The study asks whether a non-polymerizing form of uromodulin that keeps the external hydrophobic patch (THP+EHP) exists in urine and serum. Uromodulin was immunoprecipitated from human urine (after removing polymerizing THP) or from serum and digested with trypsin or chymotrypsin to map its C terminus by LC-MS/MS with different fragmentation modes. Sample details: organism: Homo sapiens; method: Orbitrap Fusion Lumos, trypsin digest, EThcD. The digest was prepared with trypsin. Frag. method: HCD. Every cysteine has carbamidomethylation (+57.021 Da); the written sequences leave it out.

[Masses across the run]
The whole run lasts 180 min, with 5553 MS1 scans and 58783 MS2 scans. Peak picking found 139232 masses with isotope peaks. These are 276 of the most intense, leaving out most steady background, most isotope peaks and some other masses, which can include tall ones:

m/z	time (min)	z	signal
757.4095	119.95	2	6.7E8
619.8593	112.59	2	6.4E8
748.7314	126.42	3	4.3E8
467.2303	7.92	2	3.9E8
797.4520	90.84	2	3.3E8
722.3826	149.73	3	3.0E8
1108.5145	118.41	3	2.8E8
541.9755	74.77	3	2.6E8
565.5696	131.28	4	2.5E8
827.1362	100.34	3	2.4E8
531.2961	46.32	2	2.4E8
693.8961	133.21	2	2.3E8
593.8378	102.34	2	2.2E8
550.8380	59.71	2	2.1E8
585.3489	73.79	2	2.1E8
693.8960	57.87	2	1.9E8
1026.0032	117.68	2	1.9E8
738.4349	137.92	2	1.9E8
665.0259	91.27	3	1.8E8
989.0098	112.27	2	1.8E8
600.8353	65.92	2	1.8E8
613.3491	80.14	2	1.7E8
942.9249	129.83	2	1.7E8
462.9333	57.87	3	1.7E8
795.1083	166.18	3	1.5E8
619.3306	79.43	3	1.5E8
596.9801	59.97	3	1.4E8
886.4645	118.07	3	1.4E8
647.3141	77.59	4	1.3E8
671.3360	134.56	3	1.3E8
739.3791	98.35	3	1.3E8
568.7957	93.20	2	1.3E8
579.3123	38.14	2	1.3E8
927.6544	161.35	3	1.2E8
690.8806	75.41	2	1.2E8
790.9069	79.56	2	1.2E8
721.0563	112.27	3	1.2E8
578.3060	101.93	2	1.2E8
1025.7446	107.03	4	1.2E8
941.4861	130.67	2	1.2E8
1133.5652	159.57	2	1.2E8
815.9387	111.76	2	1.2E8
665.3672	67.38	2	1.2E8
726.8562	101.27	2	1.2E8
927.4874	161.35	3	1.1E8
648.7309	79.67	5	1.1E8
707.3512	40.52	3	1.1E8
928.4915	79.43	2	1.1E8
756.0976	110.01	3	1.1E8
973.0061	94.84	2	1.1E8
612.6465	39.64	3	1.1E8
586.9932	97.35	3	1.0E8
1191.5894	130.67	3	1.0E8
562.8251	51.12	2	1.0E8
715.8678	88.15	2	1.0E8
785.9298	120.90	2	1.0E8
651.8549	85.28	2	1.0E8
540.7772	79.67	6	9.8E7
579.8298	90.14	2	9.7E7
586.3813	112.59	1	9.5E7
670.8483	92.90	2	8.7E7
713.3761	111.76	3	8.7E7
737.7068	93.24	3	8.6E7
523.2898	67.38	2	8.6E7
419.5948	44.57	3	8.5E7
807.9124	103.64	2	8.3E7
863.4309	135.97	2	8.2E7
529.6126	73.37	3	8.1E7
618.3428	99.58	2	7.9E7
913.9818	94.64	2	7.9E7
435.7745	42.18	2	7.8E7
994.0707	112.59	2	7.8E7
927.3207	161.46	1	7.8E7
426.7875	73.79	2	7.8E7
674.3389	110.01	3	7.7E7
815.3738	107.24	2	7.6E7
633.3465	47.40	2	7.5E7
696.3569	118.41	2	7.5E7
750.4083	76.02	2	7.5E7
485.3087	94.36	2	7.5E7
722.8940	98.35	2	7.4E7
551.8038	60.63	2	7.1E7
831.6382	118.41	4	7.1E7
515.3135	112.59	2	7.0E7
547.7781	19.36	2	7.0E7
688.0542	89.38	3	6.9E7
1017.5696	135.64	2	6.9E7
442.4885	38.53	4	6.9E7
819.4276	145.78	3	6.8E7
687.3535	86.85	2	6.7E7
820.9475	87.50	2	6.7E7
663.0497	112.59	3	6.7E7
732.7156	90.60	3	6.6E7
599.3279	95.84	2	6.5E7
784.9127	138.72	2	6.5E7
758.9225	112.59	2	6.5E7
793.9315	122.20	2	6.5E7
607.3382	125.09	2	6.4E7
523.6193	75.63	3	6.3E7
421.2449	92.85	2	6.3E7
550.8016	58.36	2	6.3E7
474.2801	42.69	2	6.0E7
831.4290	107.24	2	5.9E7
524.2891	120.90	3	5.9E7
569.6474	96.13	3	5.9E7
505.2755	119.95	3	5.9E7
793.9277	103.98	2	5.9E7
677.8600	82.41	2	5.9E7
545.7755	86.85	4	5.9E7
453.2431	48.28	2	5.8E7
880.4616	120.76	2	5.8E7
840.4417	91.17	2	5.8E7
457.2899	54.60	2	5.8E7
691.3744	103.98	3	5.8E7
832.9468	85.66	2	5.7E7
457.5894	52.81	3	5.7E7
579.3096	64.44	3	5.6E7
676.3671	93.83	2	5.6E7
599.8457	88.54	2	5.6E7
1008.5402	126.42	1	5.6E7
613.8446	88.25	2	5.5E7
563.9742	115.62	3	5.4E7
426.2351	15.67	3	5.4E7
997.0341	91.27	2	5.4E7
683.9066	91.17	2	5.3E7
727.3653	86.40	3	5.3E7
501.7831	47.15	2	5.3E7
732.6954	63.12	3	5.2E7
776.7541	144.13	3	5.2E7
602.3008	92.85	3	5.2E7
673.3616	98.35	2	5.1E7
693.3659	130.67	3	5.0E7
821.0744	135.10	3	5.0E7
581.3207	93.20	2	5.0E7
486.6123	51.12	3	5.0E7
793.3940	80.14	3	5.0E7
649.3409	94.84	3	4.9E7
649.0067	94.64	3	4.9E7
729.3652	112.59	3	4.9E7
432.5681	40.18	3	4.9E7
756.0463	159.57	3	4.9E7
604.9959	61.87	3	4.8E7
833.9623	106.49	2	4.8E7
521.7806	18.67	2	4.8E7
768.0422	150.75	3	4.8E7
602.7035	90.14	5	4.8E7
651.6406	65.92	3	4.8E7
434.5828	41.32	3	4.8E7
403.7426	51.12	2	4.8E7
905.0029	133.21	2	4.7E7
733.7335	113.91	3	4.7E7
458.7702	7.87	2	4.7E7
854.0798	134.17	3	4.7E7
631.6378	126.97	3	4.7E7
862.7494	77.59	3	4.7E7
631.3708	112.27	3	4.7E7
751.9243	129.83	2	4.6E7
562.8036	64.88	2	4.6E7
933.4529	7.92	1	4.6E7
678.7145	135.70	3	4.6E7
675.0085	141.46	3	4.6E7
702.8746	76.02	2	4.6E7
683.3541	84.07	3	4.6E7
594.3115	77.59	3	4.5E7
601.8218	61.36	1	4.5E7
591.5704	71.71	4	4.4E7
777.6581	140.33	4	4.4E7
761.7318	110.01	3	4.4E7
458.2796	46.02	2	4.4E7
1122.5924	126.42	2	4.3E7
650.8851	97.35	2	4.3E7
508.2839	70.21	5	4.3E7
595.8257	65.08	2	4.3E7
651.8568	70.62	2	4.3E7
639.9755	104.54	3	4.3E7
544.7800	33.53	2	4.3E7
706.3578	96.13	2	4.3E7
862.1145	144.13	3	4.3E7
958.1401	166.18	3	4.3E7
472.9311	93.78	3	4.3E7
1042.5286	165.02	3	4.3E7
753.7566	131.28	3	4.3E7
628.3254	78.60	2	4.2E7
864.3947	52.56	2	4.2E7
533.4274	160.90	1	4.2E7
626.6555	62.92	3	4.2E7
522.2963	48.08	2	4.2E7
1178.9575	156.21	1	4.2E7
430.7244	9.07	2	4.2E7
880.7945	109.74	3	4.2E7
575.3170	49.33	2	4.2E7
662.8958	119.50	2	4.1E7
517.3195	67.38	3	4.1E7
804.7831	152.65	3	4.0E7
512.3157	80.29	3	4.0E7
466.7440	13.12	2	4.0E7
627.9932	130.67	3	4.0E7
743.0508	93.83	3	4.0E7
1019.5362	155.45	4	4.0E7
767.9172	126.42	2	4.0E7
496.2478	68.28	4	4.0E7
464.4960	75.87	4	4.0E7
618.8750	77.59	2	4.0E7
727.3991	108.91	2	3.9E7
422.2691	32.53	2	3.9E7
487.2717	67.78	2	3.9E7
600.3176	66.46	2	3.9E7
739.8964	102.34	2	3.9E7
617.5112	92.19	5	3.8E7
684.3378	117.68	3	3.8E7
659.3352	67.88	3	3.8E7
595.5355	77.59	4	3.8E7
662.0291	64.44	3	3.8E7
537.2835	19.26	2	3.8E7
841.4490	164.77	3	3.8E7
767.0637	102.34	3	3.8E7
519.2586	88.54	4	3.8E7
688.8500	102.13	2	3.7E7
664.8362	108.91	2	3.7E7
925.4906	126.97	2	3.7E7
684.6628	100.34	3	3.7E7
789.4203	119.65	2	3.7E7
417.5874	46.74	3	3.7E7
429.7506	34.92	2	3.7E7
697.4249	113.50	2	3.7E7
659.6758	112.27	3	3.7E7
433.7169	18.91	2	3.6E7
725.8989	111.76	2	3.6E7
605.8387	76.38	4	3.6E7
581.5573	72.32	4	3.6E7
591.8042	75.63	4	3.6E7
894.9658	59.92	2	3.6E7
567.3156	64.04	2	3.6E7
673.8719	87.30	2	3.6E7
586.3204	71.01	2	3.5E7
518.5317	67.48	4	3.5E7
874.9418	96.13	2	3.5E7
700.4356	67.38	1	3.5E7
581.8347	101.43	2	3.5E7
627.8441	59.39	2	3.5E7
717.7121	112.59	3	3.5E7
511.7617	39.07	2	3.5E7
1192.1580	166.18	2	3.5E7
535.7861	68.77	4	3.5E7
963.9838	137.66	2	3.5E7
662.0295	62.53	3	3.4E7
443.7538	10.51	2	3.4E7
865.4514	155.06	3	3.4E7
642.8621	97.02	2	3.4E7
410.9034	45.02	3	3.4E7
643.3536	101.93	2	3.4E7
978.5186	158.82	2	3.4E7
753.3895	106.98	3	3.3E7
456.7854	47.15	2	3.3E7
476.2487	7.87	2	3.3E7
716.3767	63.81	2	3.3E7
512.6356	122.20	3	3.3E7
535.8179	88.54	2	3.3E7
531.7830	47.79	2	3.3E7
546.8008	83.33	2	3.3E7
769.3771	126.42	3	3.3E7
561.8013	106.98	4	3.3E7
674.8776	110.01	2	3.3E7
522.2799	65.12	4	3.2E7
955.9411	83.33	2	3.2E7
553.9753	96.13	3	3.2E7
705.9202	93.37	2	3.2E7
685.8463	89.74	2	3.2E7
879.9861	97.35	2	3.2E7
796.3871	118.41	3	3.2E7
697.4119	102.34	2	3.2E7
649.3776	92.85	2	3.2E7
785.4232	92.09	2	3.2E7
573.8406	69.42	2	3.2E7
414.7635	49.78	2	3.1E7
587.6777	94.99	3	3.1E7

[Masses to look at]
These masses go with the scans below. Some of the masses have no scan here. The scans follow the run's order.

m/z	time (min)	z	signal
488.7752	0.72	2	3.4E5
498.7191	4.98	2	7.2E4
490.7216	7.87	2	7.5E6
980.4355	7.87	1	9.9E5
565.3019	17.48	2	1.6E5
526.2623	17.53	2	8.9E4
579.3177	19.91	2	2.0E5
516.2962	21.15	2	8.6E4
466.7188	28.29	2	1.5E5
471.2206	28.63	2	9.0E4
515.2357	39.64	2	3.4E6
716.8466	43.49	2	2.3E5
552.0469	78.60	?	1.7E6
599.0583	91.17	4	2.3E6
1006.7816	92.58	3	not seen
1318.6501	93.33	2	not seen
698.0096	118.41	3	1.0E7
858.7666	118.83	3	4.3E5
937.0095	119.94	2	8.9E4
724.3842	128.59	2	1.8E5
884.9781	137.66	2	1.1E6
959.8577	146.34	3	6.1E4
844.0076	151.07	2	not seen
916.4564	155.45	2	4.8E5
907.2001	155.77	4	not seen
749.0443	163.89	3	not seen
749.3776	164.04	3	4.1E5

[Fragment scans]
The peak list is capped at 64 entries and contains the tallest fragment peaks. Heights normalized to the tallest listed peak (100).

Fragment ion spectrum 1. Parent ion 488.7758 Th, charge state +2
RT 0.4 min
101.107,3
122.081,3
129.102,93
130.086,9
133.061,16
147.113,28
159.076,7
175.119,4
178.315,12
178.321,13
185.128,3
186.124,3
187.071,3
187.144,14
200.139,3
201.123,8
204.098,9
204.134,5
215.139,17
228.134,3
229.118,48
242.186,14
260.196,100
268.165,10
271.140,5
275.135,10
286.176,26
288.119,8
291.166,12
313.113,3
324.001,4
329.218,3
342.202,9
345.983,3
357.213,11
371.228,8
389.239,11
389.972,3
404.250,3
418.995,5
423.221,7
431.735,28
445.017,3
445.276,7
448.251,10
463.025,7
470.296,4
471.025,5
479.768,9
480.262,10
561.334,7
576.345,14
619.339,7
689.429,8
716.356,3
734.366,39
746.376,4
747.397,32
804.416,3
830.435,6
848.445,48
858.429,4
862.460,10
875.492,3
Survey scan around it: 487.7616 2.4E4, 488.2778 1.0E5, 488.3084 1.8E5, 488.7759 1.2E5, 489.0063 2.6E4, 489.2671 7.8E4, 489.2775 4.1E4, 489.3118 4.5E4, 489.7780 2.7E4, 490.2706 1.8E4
Annotation: y1 +K at 147.113, y2 +G at 204.134, y3 +S at 291.166, y4 +I at 404.250, y6 +NT at 619.339, y7 +D at 734.366, y8 +K at 862.460, y8^2 at 431.735, b2 +IK at 242.186, b3 +D at 357.213, y1-H2O at 129.102, y1-NH3 at 130.086, y2-H2O at 186.124, y7-H2O at 716.356, y8-NH3^2 at 423.221, a3 at 329.218, imm K at 101.107
Peptide: IKDNTISGK isolated at M+1 [highly likely]

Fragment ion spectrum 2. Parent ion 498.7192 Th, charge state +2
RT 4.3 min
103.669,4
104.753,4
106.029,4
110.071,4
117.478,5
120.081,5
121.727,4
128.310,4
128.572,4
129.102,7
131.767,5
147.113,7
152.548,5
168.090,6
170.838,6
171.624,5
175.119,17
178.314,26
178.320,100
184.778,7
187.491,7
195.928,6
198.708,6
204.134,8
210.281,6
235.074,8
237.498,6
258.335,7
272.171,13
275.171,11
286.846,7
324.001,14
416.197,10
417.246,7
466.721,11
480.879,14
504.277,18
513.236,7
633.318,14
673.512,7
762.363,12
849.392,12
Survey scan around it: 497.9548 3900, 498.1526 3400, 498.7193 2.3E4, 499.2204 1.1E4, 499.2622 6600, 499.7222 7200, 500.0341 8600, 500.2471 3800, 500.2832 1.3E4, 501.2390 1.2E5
Annotation: y1 +K at 147.113, y2 +G at 204.134, y3 +A at 275.171, y5 +AA at 417.246, y6 +S at 504.277, y7 +E at 633.318, y8 +E at 762.363, y9 +S at 849.392, b2 +M(ox)S at 235.074, y1-H2O at 129.102, y9-H2O^2 at 416.197, prec-CH4SO^2 at 466.721
Peptide: M(ox)SEESAAAGK [highly likely]

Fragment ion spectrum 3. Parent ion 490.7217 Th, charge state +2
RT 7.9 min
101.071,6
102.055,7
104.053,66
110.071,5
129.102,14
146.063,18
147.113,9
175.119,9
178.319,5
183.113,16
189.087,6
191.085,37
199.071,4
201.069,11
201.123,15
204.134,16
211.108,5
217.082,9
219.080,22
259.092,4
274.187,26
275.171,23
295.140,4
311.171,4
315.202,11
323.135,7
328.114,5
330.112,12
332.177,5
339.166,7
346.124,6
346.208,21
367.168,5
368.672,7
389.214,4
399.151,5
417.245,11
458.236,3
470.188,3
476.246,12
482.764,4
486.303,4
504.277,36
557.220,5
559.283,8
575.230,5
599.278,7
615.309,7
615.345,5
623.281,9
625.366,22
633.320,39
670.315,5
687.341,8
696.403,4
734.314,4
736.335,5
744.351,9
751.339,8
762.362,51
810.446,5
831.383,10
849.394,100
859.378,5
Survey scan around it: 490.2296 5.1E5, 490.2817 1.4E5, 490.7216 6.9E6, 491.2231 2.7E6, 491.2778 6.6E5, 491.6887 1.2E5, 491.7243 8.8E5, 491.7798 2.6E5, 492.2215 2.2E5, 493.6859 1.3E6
Against scan 2, the neutral mass is about 16.00 Da lighter. The peaks in common include that scan's y1, y2, y3, y5, y6, y7, y8 and y9. Shifted by that mass: that scan's b2 to 219.080.
Annotation: y1 +K at 147.113, y2 +G at 204.134, y3 +A at 275.171, y4 +A at 346.208, y5 +A at 417.245, y6 +S at 504.277, y7 +E at 633.320, y8 +E at 762.362, y9 +S at 849.394, b2 +MS at 219.080, y1-H2O at 129.102, y7-H2O at 615.309, y8-H2O at 744.351, y9-H2O at 831.383, b2-H2O at 201.069, b3-H2O at 330.112, a2 at 191.085, int SE-CO at 189.087, int SE-H2O at 199.071, int SE at 217.082, int EE at 259.092, int SEE-H2O at 328.114, int SEE at 346.124, imm E at 102.055, imm M at 104.053
Peptide: MSEESAAAGK [almost certain]

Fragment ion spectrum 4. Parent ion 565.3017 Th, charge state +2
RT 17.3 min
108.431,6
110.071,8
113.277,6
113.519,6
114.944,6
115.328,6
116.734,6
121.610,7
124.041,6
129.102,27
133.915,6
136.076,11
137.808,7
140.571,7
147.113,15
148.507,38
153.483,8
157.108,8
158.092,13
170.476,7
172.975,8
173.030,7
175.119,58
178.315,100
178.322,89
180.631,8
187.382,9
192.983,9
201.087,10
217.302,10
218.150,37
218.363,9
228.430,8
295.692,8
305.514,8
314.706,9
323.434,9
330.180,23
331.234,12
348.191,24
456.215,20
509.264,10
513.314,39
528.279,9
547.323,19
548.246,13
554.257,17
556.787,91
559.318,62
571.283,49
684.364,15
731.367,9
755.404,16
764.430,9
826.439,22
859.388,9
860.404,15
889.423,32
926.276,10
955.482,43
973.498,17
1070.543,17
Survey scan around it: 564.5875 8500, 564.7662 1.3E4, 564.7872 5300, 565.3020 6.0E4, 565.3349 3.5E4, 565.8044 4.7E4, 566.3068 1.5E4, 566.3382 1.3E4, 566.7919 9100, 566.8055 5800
Annotation: y1 +R at 175.119, y5 at 559.318, y7 +GD at 731.367, y8 +E at 860.404, y9 +L at 973.498, b5 at 571.283, b6 +L at 684.364, b7 +A at 755.404, b8 +A at 826.439, b9 +E at 955.482, y1-H2O at 157.108, y1-NH3 at 158.092, b5-NH3 at 554.257, prec-NH3^2 at 556.787
Peptide: RLEGDLAAER [almost certain]

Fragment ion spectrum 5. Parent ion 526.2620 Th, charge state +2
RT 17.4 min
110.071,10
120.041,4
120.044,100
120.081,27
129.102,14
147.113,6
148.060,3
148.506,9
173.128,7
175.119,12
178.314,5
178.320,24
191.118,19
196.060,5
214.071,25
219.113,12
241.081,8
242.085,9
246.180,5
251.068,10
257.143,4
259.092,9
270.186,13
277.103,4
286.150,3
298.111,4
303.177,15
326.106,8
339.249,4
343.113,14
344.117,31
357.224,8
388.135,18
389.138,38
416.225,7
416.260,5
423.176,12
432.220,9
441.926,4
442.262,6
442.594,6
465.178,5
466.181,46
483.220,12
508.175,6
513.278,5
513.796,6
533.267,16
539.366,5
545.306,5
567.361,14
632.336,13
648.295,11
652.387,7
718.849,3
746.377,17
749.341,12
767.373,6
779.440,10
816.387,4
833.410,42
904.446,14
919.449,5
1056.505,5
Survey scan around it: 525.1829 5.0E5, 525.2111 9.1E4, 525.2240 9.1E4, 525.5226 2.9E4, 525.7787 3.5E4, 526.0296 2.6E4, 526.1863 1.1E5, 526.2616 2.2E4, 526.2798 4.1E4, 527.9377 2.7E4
Annotation: y1 +R at 175.119, y3 +QL at 416.260, y4 +E at 545.306, y5 +S at 632.336, y6 +N at 746.377, y7 +S at 833.410, y8 +A at 904.446, b2 +FA at 219.113, y7-NH3 at 816.387, a2 at 191.118, imm F at 120.081
Peptide: FASNSEQLR [highly likely]

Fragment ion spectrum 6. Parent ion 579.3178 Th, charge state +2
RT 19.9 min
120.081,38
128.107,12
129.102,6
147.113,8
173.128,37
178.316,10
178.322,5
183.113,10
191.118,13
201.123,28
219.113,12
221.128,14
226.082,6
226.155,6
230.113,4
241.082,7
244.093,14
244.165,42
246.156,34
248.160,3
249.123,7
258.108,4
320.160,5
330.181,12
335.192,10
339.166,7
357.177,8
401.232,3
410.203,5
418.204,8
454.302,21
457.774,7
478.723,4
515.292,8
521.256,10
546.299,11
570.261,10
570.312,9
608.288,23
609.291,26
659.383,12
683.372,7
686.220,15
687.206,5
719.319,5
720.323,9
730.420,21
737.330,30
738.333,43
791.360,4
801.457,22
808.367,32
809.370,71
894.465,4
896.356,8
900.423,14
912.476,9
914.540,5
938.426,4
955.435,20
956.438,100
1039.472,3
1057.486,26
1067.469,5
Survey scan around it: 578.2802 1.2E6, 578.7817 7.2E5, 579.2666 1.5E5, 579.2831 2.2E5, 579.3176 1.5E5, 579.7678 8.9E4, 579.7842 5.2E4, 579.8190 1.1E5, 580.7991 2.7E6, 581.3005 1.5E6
Annotation: y2 +AR at 246.156, y4 +GD at 418.204, y5 +K at 546.299, y6 +L at 659.383, y7 +A at 730.420, y8 +A at 801.457, y8^2 at 401.232, y9 +L at 914.540, y9^2 at 457.774, b2 +EN at 244.093, b3 +L at 357.177, b9 at 912.476, b2-H2O at 226.082, b3-H2O at 339.166, b4-H2O at 410.203, b9-H2O at 894.465, prec-H2O^2 at 570.312
Peptide: ENLAALKGDAR [almost certain]

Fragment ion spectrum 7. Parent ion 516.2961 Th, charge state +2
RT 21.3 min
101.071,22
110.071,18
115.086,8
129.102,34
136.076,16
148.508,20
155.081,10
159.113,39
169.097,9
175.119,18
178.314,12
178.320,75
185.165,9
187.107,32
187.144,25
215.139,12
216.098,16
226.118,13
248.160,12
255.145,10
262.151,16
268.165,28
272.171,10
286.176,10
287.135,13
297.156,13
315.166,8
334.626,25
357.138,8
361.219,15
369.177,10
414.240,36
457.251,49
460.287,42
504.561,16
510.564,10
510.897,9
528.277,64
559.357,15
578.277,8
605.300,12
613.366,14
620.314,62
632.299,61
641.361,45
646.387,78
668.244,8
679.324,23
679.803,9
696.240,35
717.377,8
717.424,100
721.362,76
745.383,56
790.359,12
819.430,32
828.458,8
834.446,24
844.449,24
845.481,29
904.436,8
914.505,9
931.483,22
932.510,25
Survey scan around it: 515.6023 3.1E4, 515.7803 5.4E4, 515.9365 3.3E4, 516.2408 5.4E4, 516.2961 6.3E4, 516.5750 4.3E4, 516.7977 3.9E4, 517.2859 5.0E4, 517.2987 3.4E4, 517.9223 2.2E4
Annotation: y1 +R at 175.119, y2 +S at 262.151, y3 +V at 361.219, y4 +V at 460.287, y5 +V at 559.357, y6 +S at 646.387, y7 +A at 717.424, y8 +Q at 845.481, y9 +S at 932.510, b2 +VS at 187.107, b3 +Q at 315.166, y8-NH3 at 828.458, y8-H2O^2 at 414.240, y9-H2O at 914.505, b2-H2O at 169.097, b3-H2O at 297.156, b4-NH3 at 369.177, a2 at 159.113, int SVV-H2O at 268.165, int SVV at 286.176, int SQA at 287.135, imm Q at 101.071
Peptide: VSQASVVVSR [almost certain]

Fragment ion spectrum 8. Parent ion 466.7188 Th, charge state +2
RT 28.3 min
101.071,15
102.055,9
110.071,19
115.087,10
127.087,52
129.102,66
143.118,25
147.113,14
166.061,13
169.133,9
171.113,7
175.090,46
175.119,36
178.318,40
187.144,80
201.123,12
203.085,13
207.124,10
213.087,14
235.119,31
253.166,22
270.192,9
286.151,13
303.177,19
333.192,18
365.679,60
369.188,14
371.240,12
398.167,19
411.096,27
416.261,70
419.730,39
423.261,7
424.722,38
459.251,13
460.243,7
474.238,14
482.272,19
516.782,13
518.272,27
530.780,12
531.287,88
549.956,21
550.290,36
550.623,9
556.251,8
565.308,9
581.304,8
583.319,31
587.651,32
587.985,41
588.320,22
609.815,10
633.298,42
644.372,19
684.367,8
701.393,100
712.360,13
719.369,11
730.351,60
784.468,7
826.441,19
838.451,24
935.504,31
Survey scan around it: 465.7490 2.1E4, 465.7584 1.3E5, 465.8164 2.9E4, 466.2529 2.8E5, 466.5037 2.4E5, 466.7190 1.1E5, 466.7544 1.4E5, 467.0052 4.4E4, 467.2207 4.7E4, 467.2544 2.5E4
Annotation: y1 +K at 147.113, y2 +W at 333.192, y4 +GQ at 518.272, y5 +D at 633.298, y6 +P at 730.351, y6^2 at 365.679, b2 +AM at 203.085, y1-H2O at 129.102, a2 at 175.090, imm Q at 101.071
Peptide: AMPDGQWK [more likely than not]

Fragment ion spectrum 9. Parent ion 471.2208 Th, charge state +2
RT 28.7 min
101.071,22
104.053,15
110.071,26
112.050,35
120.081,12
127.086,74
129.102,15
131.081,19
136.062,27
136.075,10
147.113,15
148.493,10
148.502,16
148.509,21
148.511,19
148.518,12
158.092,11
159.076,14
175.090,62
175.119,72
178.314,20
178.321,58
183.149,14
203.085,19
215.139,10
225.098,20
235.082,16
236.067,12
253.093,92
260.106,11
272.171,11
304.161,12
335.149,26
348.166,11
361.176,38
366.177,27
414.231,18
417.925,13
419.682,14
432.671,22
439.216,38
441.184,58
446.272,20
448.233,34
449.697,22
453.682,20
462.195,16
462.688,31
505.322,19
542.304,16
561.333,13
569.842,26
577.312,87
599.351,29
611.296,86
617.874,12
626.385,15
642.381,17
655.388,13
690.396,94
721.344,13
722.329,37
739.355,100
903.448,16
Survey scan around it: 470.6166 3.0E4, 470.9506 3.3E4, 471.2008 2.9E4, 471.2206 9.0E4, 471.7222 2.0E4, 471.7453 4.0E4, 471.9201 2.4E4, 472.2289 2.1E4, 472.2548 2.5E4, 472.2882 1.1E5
Annotation: y1 +R at 175.119, y2 +C at 335.149, y3 +L at 448.233, y4 +Y at 611.296, y5 +Q at 739.355, b2 +AM at 203.085, y1-NH3 at 158.092, y5-NH3 at 722.329, a2 at 175.090, imm Q at 101.071, imm M at 104.053, imm Y at 136.075
Peptide: AMQYLCR [almost certain]

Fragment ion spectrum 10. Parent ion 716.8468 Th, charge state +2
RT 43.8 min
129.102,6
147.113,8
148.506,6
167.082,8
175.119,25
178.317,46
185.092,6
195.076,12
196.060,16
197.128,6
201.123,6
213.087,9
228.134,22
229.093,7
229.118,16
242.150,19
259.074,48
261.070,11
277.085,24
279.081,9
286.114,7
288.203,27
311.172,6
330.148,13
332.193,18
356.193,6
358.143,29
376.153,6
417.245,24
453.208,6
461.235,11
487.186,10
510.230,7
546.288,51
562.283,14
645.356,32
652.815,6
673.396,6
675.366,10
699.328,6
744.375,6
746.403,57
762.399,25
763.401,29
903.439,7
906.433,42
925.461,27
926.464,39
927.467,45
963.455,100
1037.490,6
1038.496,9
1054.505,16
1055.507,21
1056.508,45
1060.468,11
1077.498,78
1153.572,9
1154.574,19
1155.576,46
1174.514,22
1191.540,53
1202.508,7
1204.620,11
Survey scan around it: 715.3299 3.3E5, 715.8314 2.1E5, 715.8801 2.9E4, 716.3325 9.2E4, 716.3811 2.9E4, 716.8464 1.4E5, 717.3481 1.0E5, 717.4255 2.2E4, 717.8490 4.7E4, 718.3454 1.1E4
Annotation: y1 +R at 175.119, y2 +I at 288.203, y3 +E at 417.245, y4 +E at 546.288, y5 +V at 645.356, y6 +T at 746.403, y7 +C at 906.433, y8 +G at 963.455, y9 +N at 1077.498, y10 +N at 1191.540, y11^2 +L at 652.815, b3 +GAL at 242.150, b4 +N at 356.193, y9-NH3 at 1060.468, y10-NH3 at 1174.514, b5-NH3 at 453.208, b6-NH3 at 510.230, int TV at 201.123, int LN at 228.134, int NN at 229.093, int VE at 229.118, int NNG at 286.114
Peptide: GALNNGCTVEEIR [almost certain]
Apparently also in the isolation window: EM(ox)VEYSLTEGQK [z=2] - y1 at 147.113, b2 at 277.085, y3 at 332.193, b3 at 376.153, y4 at 461.235, y5 at 562.283, y6 at 675.366, y7 at 762.399, y8 at 925.461, y9 at 1054.505, y10 at 1153.572

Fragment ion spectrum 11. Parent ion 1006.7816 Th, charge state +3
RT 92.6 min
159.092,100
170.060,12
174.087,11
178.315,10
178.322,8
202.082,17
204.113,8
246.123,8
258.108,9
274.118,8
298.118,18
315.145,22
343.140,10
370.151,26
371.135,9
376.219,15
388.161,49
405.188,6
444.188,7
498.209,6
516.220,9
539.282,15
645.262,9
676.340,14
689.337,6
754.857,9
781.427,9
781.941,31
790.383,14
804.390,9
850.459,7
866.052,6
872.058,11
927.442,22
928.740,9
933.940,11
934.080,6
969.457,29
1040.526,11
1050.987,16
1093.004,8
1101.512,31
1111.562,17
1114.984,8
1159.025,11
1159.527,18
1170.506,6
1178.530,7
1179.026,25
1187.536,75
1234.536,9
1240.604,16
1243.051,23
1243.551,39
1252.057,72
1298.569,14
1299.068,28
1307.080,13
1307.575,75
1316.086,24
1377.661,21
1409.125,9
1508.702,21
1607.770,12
Annotation: y18^2 at 1050.987, b3 +GAE at 258.108, b21^2 at 1179.026, y23-NH3^2 at 1316.086, b21-NH3^2 at 1170.506
Peptide: GAELGLDM(ox)DDYDVHCSHIGVRDLN(deam)SGR [about even] or GAELGLDM(ox)DDYDVHCSHIGVRDLNSGR isolated at M+1 [less likely]

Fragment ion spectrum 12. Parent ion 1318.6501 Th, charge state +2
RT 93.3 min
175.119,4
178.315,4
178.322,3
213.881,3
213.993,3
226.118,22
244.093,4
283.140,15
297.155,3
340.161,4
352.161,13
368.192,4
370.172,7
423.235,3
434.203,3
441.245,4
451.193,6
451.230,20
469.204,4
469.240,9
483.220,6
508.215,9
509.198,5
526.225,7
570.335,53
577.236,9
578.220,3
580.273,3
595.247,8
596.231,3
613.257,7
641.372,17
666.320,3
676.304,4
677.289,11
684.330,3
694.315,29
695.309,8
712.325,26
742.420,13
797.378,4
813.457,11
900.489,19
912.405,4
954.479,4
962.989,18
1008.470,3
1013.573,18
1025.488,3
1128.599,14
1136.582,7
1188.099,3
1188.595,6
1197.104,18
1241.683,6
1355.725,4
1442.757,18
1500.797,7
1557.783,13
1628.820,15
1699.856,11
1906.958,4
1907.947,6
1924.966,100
Annotation: y1 +R at 175.119, y5 at 570.335, y6 +A at 641.372, y7 +T at 742.420, y8 +A at 813.457, y9 +S at 900.489, y10 +L at 1013.573, y11 +D at 1128.599, y12 +L at 1241.683, y13 +N at 1355.725, y14 +S at 1442.757, y15 +D at 1557.783, y16 +A at 1628.820, y17 +A at 1699.856, y19 +PQ at 1924.966, y19^2 at 962.989, y24^2 at 1197.104, b2 +EN at 244.093, b4 +PQ at 469.204, b5 +G at 526.225, b6 +S at 613.257, b7 +V at 712.325, b10 +PQA at 1008.470, y19-H2O at 1906.958, y19-NH3 at 1907.947, y19-NH3^2 at 954.479, y24-H2O^2 at 1188.099, y24-NH3^2 at 1188.595, b4-H2O at 451.193, b5-H2O at 508.215, b5-NH3 at 509.198, b6-H2O at 595.247, b6-NH3 at 596.231, b7-H2O at 694.315, a7 at 684.330, int PQ at 226.118, int PQG at 283.140, int PQA at 297.155, int NPQ at 340.161, int PQAA at 368.192, int PQGS at 370.172, int PQGSV at 469.240, int PQAAD at 483.220
Peptide: ENPQGSVPQAADSNLDLSATAPGQLR [almost certain]

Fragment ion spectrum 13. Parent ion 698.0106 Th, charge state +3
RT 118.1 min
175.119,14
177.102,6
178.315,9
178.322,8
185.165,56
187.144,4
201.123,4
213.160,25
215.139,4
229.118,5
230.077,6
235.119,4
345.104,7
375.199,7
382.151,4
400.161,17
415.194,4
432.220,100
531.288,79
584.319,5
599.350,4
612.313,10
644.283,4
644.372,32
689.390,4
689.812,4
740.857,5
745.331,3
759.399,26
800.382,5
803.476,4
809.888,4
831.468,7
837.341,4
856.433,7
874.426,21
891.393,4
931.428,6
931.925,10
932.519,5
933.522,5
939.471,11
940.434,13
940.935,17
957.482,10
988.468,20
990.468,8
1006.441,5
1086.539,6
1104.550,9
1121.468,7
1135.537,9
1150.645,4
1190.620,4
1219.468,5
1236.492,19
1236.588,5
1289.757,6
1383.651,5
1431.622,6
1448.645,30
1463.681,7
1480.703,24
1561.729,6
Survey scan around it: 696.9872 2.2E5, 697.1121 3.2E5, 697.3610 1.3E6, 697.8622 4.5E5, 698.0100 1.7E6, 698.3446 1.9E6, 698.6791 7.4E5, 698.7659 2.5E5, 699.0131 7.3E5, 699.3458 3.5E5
Annotation: y1 +R at 175.119, y3 +AE at 375.199, y4 +G at 432.220, y5 +V at 531.288, y6 +L at 644.372, y7 +D at 759.399, y8 +D at 874.426, y9 +N at 988.468, y10 +F at 1135.537, y11 +T at 1236.588, y12 +F at 1383.651, y13 +P at 1480.703, y13^2 at 740.857, y16^2 +FDH at 940.434, b2 +IV at 213.160, b5 +FDH at 612.313, b7 +PF at 856.433, b8 +T at 957.482, b9 +F at 1104.550, b12 +NDD at 1448.645, b13 +L at 1561.729, y4-NH3 at 415.194, y13-NH3 at 1463.681, y14-H2O^2 at 800.382, y16-H2O^2 at 931.428, y16-NH3^2 at 931.925, b8-H2O at 939.471, b9-H2O at 1086.539, b12-NH3 at 1431.622, a2 at 185.165, a5 at 584.319, int DL-CO at 201.123, int DL at 229.118, int ND at 230.077, int HP at 235.119, int NDD at 345.104, int FDH at 400.161, y16^2 iso1 at 940.935
Peptide: IVFDHPFTFNDDLVGAER [almost certain]

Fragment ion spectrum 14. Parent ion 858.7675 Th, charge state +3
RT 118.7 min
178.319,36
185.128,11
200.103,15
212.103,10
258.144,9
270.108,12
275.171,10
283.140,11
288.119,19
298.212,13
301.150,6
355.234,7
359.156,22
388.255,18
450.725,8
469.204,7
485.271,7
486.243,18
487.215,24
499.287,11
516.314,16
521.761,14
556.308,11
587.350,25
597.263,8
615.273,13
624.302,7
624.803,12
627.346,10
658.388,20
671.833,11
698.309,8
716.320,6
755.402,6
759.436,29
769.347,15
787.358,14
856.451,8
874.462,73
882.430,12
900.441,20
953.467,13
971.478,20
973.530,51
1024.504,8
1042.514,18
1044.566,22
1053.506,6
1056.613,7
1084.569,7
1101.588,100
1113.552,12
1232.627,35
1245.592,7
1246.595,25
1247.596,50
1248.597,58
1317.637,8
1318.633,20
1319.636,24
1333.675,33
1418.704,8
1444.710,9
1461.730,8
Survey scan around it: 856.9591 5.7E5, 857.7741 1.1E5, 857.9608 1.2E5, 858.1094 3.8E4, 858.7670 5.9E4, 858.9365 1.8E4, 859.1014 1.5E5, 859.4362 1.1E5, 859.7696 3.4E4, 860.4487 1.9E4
Annotation: y2 +QK at 275.171, y3 +L at 388.255, y4 +Q at 516.314, y5 +A at 587.350, y6 +A at 658.388, y7 +T at 759.436, y8 +D at 874.462, y9 +V at 973.530, y10 +A at 1044.566, y11 +G at 1101.588, y12 +M at 1232.627, y13 +T at 1333.675, y14 +Q at 1461.730, b3 +ATD at 288.119, b4 +A at 359.156, b5 +Q at 487.215, b7 +GA at 615.273, b8 +T at 716.320, b9 +A at 787.358, b10 +L at 900.441, b11 +A at 971.478, b12 +A at 1042.514, b13 +A at 1113.552, y2-NH3 at 258.144, y4-NH3 at 499.287, y8-H2O at 856.451, y11-NH3 at 1084.569, y14-NH3 at 1444.710, b3-H2O at 270.108, b5-H2O at 469.204, b7-H2O at 597.263, b8-H2O at 698.309, b9-H2O at 769.347, b10-H2O at 882.430, b11-H2O at 953.467, b12-H2O at 1024.504, int AL at 185.128, int AQ at 200.103, int AQT-H2O at 283.140, int AQT at 301.150
Peptide: ATDAQGATALAAAQTMGAVDTAAQLQK [almost certain]

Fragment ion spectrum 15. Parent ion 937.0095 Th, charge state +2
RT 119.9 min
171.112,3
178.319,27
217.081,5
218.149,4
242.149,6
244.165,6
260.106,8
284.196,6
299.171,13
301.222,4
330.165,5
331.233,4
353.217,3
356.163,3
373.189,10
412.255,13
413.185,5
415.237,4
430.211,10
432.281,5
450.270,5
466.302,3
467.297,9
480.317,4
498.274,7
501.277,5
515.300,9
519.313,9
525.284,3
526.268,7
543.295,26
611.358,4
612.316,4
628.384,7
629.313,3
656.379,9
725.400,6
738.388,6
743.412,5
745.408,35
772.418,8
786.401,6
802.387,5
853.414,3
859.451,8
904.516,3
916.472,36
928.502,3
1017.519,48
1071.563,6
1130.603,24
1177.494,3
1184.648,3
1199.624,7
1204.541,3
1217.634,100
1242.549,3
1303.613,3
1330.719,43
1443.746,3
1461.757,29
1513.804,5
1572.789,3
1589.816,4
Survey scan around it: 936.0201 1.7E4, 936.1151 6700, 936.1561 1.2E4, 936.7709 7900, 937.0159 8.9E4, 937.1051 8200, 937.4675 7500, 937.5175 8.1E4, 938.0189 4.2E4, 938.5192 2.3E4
Annotation: y2 +AK at 218.149, y3 +L at 331.233, y4 +T at 432.281, y5 +S at 519.313, y7 +PE at 745.408, y8 +N at 859.451, y9 +G at 916.472, y10 +T at 1017.519, y11 +L at 1130.603, y12 +S at 1217.634, y13 +I at 1330.719, y14 +M at 1461.757, y15 +Q at 1589.816, b2 +LG at 171.112, b3 +I at 284.196, b4 +Q at 412.255, b5 +M at 543.295, b6 +I at 656.379, b7 +S at 743.412, y12-H2O at 1199.624, y14-H2O at 1443.746, y15-NH3 at 1572.789, y15-H2O^2 at 786.401, b5-H2O at 525.284, b5-NH3 at 526.268, b7-H2O at 725.400, a5 at 515.300, a6 at 628.384, prec-NH3^2 at 928.502, int ES at 217.081, int IQ at 242.149, int QM at 260.106, int GIQ at 299.171, int IQM at 373.189, int GIQM at 430.211
Peptide: LGIQMISLTGNPESTLAK [more likely than not] or LGIQMISITGNPESTLAK [less likely]

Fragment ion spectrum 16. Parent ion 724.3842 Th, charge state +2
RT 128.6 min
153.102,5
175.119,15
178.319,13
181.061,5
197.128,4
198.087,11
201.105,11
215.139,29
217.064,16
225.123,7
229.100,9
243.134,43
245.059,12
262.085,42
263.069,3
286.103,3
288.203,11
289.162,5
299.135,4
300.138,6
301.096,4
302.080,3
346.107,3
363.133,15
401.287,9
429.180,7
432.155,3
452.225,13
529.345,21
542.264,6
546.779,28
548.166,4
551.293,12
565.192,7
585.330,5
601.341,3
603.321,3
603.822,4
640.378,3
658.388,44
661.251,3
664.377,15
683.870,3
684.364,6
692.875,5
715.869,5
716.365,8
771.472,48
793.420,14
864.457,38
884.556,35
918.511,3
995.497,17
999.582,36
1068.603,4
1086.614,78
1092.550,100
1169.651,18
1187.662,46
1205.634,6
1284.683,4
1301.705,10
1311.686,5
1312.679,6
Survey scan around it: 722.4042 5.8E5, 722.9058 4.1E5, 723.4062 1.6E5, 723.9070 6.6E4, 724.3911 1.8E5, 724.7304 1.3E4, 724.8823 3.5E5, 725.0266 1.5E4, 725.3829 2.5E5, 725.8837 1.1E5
Annotation: y1 +R at 175.119, y3 +GG at 289.162, y4 +Y at 452.225, y5 +V at 551.293, y6 +L at 664.377, y7 +E at 793.420, y8 +A at 864.457, y9 +M at 995.497, y10 +P at 1092.550, y10^2 at 546.779, y11 +L at 1205.634, y11^2 at 603.321, b2 +EL at 243.134, b2-H2O at 225.123, a2 at 215.139, prec-NH3^2 at 715.869, int PMA at 300.138, int PMAE at 429.180, int PMAEL at 542.264, y11^2 iso1 at 603.822
Peptide: ELLPMAELVYGGR [almost certain]
Apparently also in the isolation window: M(ox)NTSDLLEQLLR [z=2] - b2 at 262.085, y2 at 288.203, b3 at 363.133, y3 at 401.287, y4 at 529.345, b5 at 565.192, y5 at 658.388, y6 at 771.472, y7 at 884.556, y8 at 999.582, y9 at 1086.614, y10 at 1187.662, y11 at 1301.705

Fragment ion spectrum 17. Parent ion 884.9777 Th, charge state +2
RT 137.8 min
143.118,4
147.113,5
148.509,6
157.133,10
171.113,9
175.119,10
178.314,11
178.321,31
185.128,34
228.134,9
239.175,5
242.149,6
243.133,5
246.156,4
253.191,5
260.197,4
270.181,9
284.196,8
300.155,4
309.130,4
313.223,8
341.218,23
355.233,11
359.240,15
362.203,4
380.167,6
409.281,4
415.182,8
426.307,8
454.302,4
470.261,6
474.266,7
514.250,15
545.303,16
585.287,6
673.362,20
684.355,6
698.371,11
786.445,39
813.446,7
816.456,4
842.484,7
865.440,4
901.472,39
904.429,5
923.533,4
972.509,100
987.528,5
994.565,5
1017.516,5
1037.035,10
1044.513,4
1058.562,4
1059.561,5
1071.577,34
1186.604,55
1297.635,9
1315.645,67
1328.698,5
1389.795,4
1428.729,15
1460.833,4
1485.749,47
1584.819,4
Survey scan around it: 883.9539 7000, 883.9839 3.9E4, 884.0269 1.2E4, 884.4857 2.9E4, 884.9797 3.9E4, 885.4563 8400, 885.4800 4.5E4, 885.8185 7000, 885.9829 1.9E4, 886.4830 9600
Annotation: y1 +R at 175.119, y2 +A at 246.156, y3 +L at 359.240, y4 +D at 474.266, y5 +A at 545.303, y6 +Q at 673.362, y7 +L at 786.445, y8 +D at 901.472, y9 +A at 972.509, y10 +V at 1071.577, y11 +D at 1186.604, y12 +E at 1315.645, y13 +L at 1428.729, y14 +G at 1485.749, y15 +V at 1584.819, b2 +IA at 185.128, b3 +V at 284.196, b4 +G at 341.218, b5 +L at 454.302, b7 +ED at 698.371, y11-NH3^2 at 585.287, y12-H2O at 1297.635, a2 at 157.133, a4 at 313.223, a5 at 426.307, int AV-CO at 143.118, int AV at 171.113, int AVG at 228.134, int LQ at 242.149, int LE at 243.133, int VGL at 270.181, int GLE at 300.155, int GLED at 415.182
Peptide: IAVGLEDVADLQADLAR [almost certain]

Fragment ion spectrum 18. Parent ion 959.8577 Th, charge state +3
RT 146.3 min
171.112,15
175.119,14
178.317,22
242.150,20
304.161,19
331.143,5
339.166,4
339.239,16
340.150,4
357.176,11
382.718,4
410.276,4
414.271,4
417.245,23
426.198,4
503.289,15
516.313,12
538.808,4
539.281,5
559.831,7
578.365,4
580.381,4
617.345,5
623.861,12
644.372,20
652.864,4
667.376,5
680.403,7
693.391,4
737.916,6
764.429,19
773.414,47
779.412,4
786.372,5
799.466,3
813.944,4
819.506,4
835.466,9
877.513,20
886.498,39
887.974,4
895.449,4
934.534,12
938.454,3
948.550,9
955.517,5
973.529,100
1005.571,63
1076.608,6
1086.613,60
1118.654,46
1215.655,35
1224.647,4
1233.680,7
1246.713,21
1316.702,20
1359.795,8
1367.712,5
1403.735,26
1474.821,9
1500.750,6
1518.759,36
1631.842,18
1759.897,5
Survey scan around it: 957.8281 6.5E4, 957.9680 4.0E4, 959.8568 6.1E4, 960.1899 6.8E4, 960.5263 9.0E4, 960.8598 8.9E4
Annotation: y1 +R at 175.119, y2 +E at 304.161, y3 +L at 417.245, y4 +V at 516.313, y5 +Q at 644.372, y6 +E at 773.414, y7 +I at 886.498, y8 +S at 973.529, y9 +L at 1086.613, y10 +E at 1215.655, y11 +T at 1316.702, y12 +S at 1403.735, y13 +D at 1518.759, y14 +L at 1631.842, y15 +Q at 1759.897, b2 +AV at 171.112, b3 +A at 242.150, b6 +PLK at 580.381, b9 +PAA at 819.506, b10 +D at 934.534, b11 +A at 1005.571, b11^2 at 503.289, b12 +I at 1118.654, b12^2 at 559.831, b13 +Q at 1246.713, b13^2 at 623.861, b14 +L at 1359.795, b14^2 at 680.403, b15 +D at 1474.821, b15^2 at 737.916, y8-H2O at 955.517, y13-H2O at 1500.750, int PLK at 339.239, int QLD at 357.176, int APLK at 410.276, int PAADA at 426.198, int PAADAI at 539.281, int PLKPAA at 578.365
Peptide: AVAPLKPAADAIQLDSTELSIEQVLER [almost certain]

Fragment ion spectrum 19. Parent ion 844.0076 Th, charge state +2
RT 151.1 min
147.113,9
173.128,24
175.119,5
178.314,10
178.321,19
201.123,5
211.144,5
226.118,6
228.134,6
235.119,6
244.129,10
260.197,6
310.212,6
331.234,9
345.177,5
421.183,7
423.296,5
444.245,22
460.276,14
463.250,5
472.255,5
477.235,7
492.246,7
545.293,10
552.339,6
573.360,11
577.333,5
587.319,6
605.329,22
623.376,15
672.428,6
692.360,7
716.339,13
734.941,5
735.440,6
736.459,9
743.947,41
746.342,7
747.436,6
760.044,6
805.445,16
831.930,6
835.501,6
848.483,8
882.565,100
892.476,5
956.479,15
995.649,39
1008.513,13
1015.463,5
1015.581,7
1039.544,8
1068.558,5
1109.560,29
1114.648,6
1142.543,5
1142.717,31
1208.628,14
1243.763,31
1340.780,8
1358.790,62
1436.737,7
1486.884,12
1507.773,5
Annotation: y1 +K at 147.113, y2 +L at 260.197, y3 +A at 331.234, y4 +E at 460.276, y5 +I at 573.360, y6 +V at 672.428, y8 +PL at 882.565, y9 +L at 995.649, y10 +F at 1142.717, y11 +T at 1243.763, y12 +D at 1358.790, y13 +K at 1486.884, y13^2 at 743.947, b2 +SI at 201.123, b4 +KD at 444.245, b5 +T at 545.293, b6 +F at 692.360, b7 +L at 805.445, b9 +PL at 1015.581, b10 +V at 1114.648, y12-H2O at 1340.780, y13-H2O^2 at 734.941, y13-NH3^2 at 735.440, a2 at 173.128, int LP at 211.144, int KD at 244.129, int PLV at 310.212, int KDT at 345.177, int LPLV at 423.296, int DTFL at 477.235, int KDTF at 492.246, int PLVIE at 552.339, int PLVIEA at 623.376
Peptide: SIKDTFLPLVIEALK [almost certain]

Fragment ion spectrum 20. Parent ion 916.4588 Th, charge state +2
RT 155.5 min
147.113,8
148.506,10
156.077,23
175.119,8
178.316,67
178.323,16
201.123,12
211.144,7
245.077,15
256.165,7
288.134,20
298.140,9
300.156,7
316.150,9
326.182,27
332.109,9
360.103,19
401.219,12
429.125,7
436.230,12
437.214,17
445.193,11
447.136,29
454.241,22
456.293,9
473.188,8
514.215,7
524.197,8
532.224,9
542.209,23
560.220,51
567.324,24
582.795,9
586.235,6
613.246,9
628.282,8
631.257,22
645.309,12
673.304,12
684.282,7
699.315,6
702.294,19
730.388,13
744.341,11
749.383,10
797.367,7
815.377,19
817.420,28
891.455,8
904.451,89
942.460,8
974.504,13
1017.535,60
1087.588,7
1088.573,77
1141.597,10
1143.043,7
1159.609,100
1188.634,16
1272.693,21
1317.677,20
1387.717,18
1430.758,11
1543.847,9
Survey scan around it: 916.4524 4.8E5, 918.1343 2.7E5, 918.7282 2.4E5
Annotation: y1 +H at 156.077, y3 +GL at 326.182, y4 +Q at 454.241, y5 +I at 567.324, y6 +Y at 730.388, y7 +S at 817.420, y8 +S at 904.451, y9 +I at 1017.535, y10 +A at 1088.573, y11 +A at 1159.609, y12 +I at 1272.693, y13 +D at 1387.717, b2 +LS at 201.123, b3 +D at 316.150, b4 +E at 445.193, b5 +D at 560.220, b6 +I at 673.304, b7 +A at 744.341, b8 +A at 815.377, y4-H2O at 436.230, y4-NH3 at 437.214, y11-H2O at 1141.597, b3-H2O at 298.140, b5-H2O at 542.209, b8-H2O at 797.367, a5 at 532.224, a6 at 645.309, int DE at 245.077, int IAA at 256.165, int DIA at 300.156, int SDE at 332.109, int DED at 360.103, int SDED at 447.136, int DEDI at 473.188
Peptide: LSDEDIAAISSYIQGLH [about even] or LSDEDIAALSSYIQGLH [about even]

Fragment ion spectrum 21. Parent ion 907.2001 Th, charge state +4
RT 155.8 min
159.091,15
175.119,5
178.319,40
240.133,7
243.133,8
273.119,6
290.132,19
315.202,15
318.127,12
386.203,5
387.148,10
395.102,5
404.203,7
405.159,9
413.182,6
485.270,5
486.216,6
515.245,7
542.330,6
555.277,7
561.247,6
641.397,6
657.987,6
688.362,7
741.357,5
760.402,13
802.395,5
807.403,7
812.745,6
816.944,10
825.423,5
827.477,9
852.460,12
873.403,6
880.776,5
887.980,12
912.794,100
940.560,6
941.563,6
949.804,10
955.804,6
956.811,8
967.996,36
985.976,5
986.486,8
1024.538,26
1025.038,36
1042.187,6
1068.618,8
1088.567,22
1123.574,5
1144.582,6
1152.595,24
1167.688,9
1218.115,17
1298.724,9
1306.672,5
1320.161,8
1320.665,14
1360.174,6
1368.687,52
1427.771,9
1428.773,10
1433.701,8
Annotation: y1 +R at 175.119, y6 at 688.362, y7 +H at 825.423, y12 at 1306.672, y14^2 +GR at 760.402, y15^2 +L at 816.944, y16^2 +A at 852.460, y17^2 +A at 887.980, y18^2 +C at 967.996, y19^2 +L at 1024.538, y20^2 +Q at 1088.567, y21^2 +Q at 1152.595, y22^2 +M at 1218.115, y24^2 +GF at 1320.161, y25^2 +P at 1368.687, y25^3 at 912.794, y26^3 +E at 955.804, b2 +WM at 318.127, b3 +S at 405.159, b5 +VG at 561.247, y7-H2O at 807.403, y25-NH3^2 at 1360.174, b3-H2O at 387.148, b4-H2O at 486.216, a2 at 290.132, int LE at 243.133, imm W at 159.091, y19^2 iso1 at 1025.038, y24^2 iso1 at 1320.665
Peptide: WMSVGSLEPGFMQQLCAALGRPELAAHSVTPER [almost certain]

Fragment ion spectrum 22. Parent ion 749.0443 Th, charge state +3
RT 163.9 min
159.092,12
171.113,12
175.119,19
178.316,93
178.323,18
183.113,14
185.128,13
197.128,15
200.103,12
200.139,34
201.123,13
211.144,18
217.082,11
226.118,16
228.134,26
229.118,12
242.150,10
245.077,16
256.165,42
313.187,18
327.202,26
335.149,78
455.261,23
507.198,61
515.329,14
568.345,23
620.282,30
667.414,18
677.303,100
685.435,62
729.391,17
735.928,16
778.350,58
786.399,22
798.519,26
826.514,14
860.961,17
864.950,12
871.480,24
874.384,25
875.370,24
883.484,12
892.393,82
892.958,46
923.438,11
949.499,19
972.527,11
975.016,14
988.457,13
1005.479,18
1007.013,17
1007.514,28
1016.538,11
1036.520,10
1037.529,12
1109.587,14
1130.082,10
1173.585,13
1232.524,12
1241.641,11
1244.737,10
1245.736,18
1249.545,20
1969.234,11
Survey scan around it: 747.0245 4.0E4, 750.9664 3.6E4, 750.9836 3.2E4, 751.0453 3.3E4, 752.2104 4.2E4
Annotation: y1 +R at 175.119, y2 +C at 335.149, y4 +GD at 507.198, y5 +L at 620.282, y6 +G at 677.303, y7 +T at 778.350, y8 +N at 892.393, y9 +L at 1005.479, y11 +DE at 1249.545, b3 +AAL at 256.165, b4 +A at 327.202, b5 +Q at 455.261, b6 +I at 568.345, b7 +V at 667.414, b9 +DT at 883.484, y3-NH3^2 at 217.082, y8-H2O at 874.384, y8-NH3 at 875.370, y9-NH3 at 988.457, y11-NH3 at 1232.524, int GL at 171.113, int AL at 185.128, int AQ at 200.103, int LN-CO at 200.139, int LD-CO at 201.123, int LN at 228.134, int LD at 229.118, int QI at 242.150, int DE at 245.077, int LAQ at 313.187
Peptide: AALAQIVDTLDELNTGLGDCR [almost certain]

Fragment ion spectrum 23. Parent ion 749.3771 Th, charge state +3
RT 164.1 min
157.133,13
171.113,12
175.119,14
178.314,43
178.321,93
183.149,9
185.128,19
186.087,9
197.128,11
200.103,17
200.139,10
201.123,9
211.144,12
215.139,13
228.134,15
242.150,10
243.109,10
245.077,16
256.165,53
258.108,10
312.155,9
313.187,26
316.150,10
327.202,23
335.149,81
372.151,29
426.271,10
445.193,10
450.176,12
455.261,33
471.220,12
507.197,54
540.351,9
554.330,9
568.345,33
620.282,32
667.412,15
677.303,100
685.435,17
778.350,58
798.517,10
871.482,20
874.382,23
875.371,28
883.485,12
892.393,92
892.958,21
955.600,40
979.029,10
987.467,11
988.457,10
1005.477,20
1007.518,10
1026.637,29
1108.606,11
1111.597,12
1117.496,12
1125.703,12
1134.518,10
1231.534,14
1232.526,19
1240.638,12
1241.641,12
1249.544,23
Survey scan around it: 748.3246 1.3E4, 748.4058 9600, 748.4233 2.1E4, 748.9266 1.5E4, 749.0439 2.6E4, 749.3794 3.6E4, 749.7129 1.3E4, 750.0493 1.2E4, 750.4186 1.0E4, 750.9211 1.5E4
Annotation: y1 +R at 175.119, y2 +C at 335.149, y3 +D at 450.176, y4 +G at 507.197, y5 +L at 620.282, y6 +G at 677.303, y7 +T at 778.350, y8 +N at 892.393, y9 +L at 1005.477, y10 +E at 1134.518, y11 +D at 1249.544, b3 +AAL at 256.165, b4 +A at 327.202, b5 +Q at 455.261, b6 +I at 568.345, b7 +V at 667.412, b9 +DT at 883.485, b11 +LD at 1111.597, b12 +E at 1240.638, y8-H2O at 874.382, y8-NH3 at 875.371, y9-H2O at 987.467, y9-NH3 at 988.457, y10-NH3 at 1117.496, y11-H2O at 1231.534, y11-NH3 at 1232.526, a6 at 540.351, int AL-CO at 157.133, int GL at 171.113, int AL at 185.128, int TL-H2O at 197.128, int AQ at 200.103, int LN-CO at 200.139, int TL at 215.139, int LN at 228.134, int QI at 242.150, int DE at 245.077, int LAQ at 313.187, int VDT at 316.150, int LAQI at 426.271, int DTLD at 445.193, b12 iso1 at 1241.641
Peptide: AALAQIVDTLDELNTGLGDCR isolated at M+1 [almost certain]

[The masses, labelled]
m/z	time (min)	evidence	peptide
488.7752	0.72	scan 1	IKDNTISGK isolated at M+1
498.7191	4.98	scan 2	M(ox)SEESAAAGK
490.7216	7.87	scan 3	MSEESAAAGK
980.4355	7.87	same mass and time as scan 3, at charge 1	MSEESAAAGK
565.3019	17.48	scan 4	RLEGDLAAER
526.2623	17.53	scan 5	FASNSEQLR
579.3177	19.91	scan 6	ENLAALKGDAR
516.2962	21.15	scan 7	VSQASVVVSR
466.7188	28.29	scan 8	AMPDGQWK (uncertain)
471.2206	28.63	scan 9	AMQYLCR
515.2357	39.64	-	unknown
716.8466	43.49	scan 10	GALNNGCTVEEIR
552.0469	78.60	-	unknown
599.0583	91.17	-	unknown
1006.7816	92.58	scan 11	GAELGLDM(ox)DDYDVHCSHIGVRDLN(deam)SGR (only a guess)
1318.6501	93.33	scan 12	ENPQGSVPQAADSNLDLSATAPGQLR
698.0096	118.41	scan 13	IVFDHPFTFNDDLVGAER
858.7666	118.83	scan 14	ATDAQGATALAAAQTMGAVDTAAQLQK
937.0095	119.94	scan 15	LGIQMISLTGNPESTLAK (I or L uncertain)
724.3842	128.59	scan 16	ELLPMAELVYGGR
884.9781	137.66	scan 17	IAVGLEDVADLQADLAR
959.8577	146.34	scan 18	AVAPLKPAADAIQLDSTELSIEQVLER
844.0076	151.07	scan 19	SIKDTFLPLVIEALK
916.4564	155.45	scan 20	LSDEDIAAISSYIQGLH (I or L uncertain)
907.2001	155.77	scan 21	WMSVGSLEPGFMQQLCAALGRPELAAHSVTPER
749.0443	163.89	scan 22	AALAQIVDTLDELNTGLGDCR
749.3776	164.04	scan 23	AALAQIVDTLDELNTGLGDCR isolated at M+1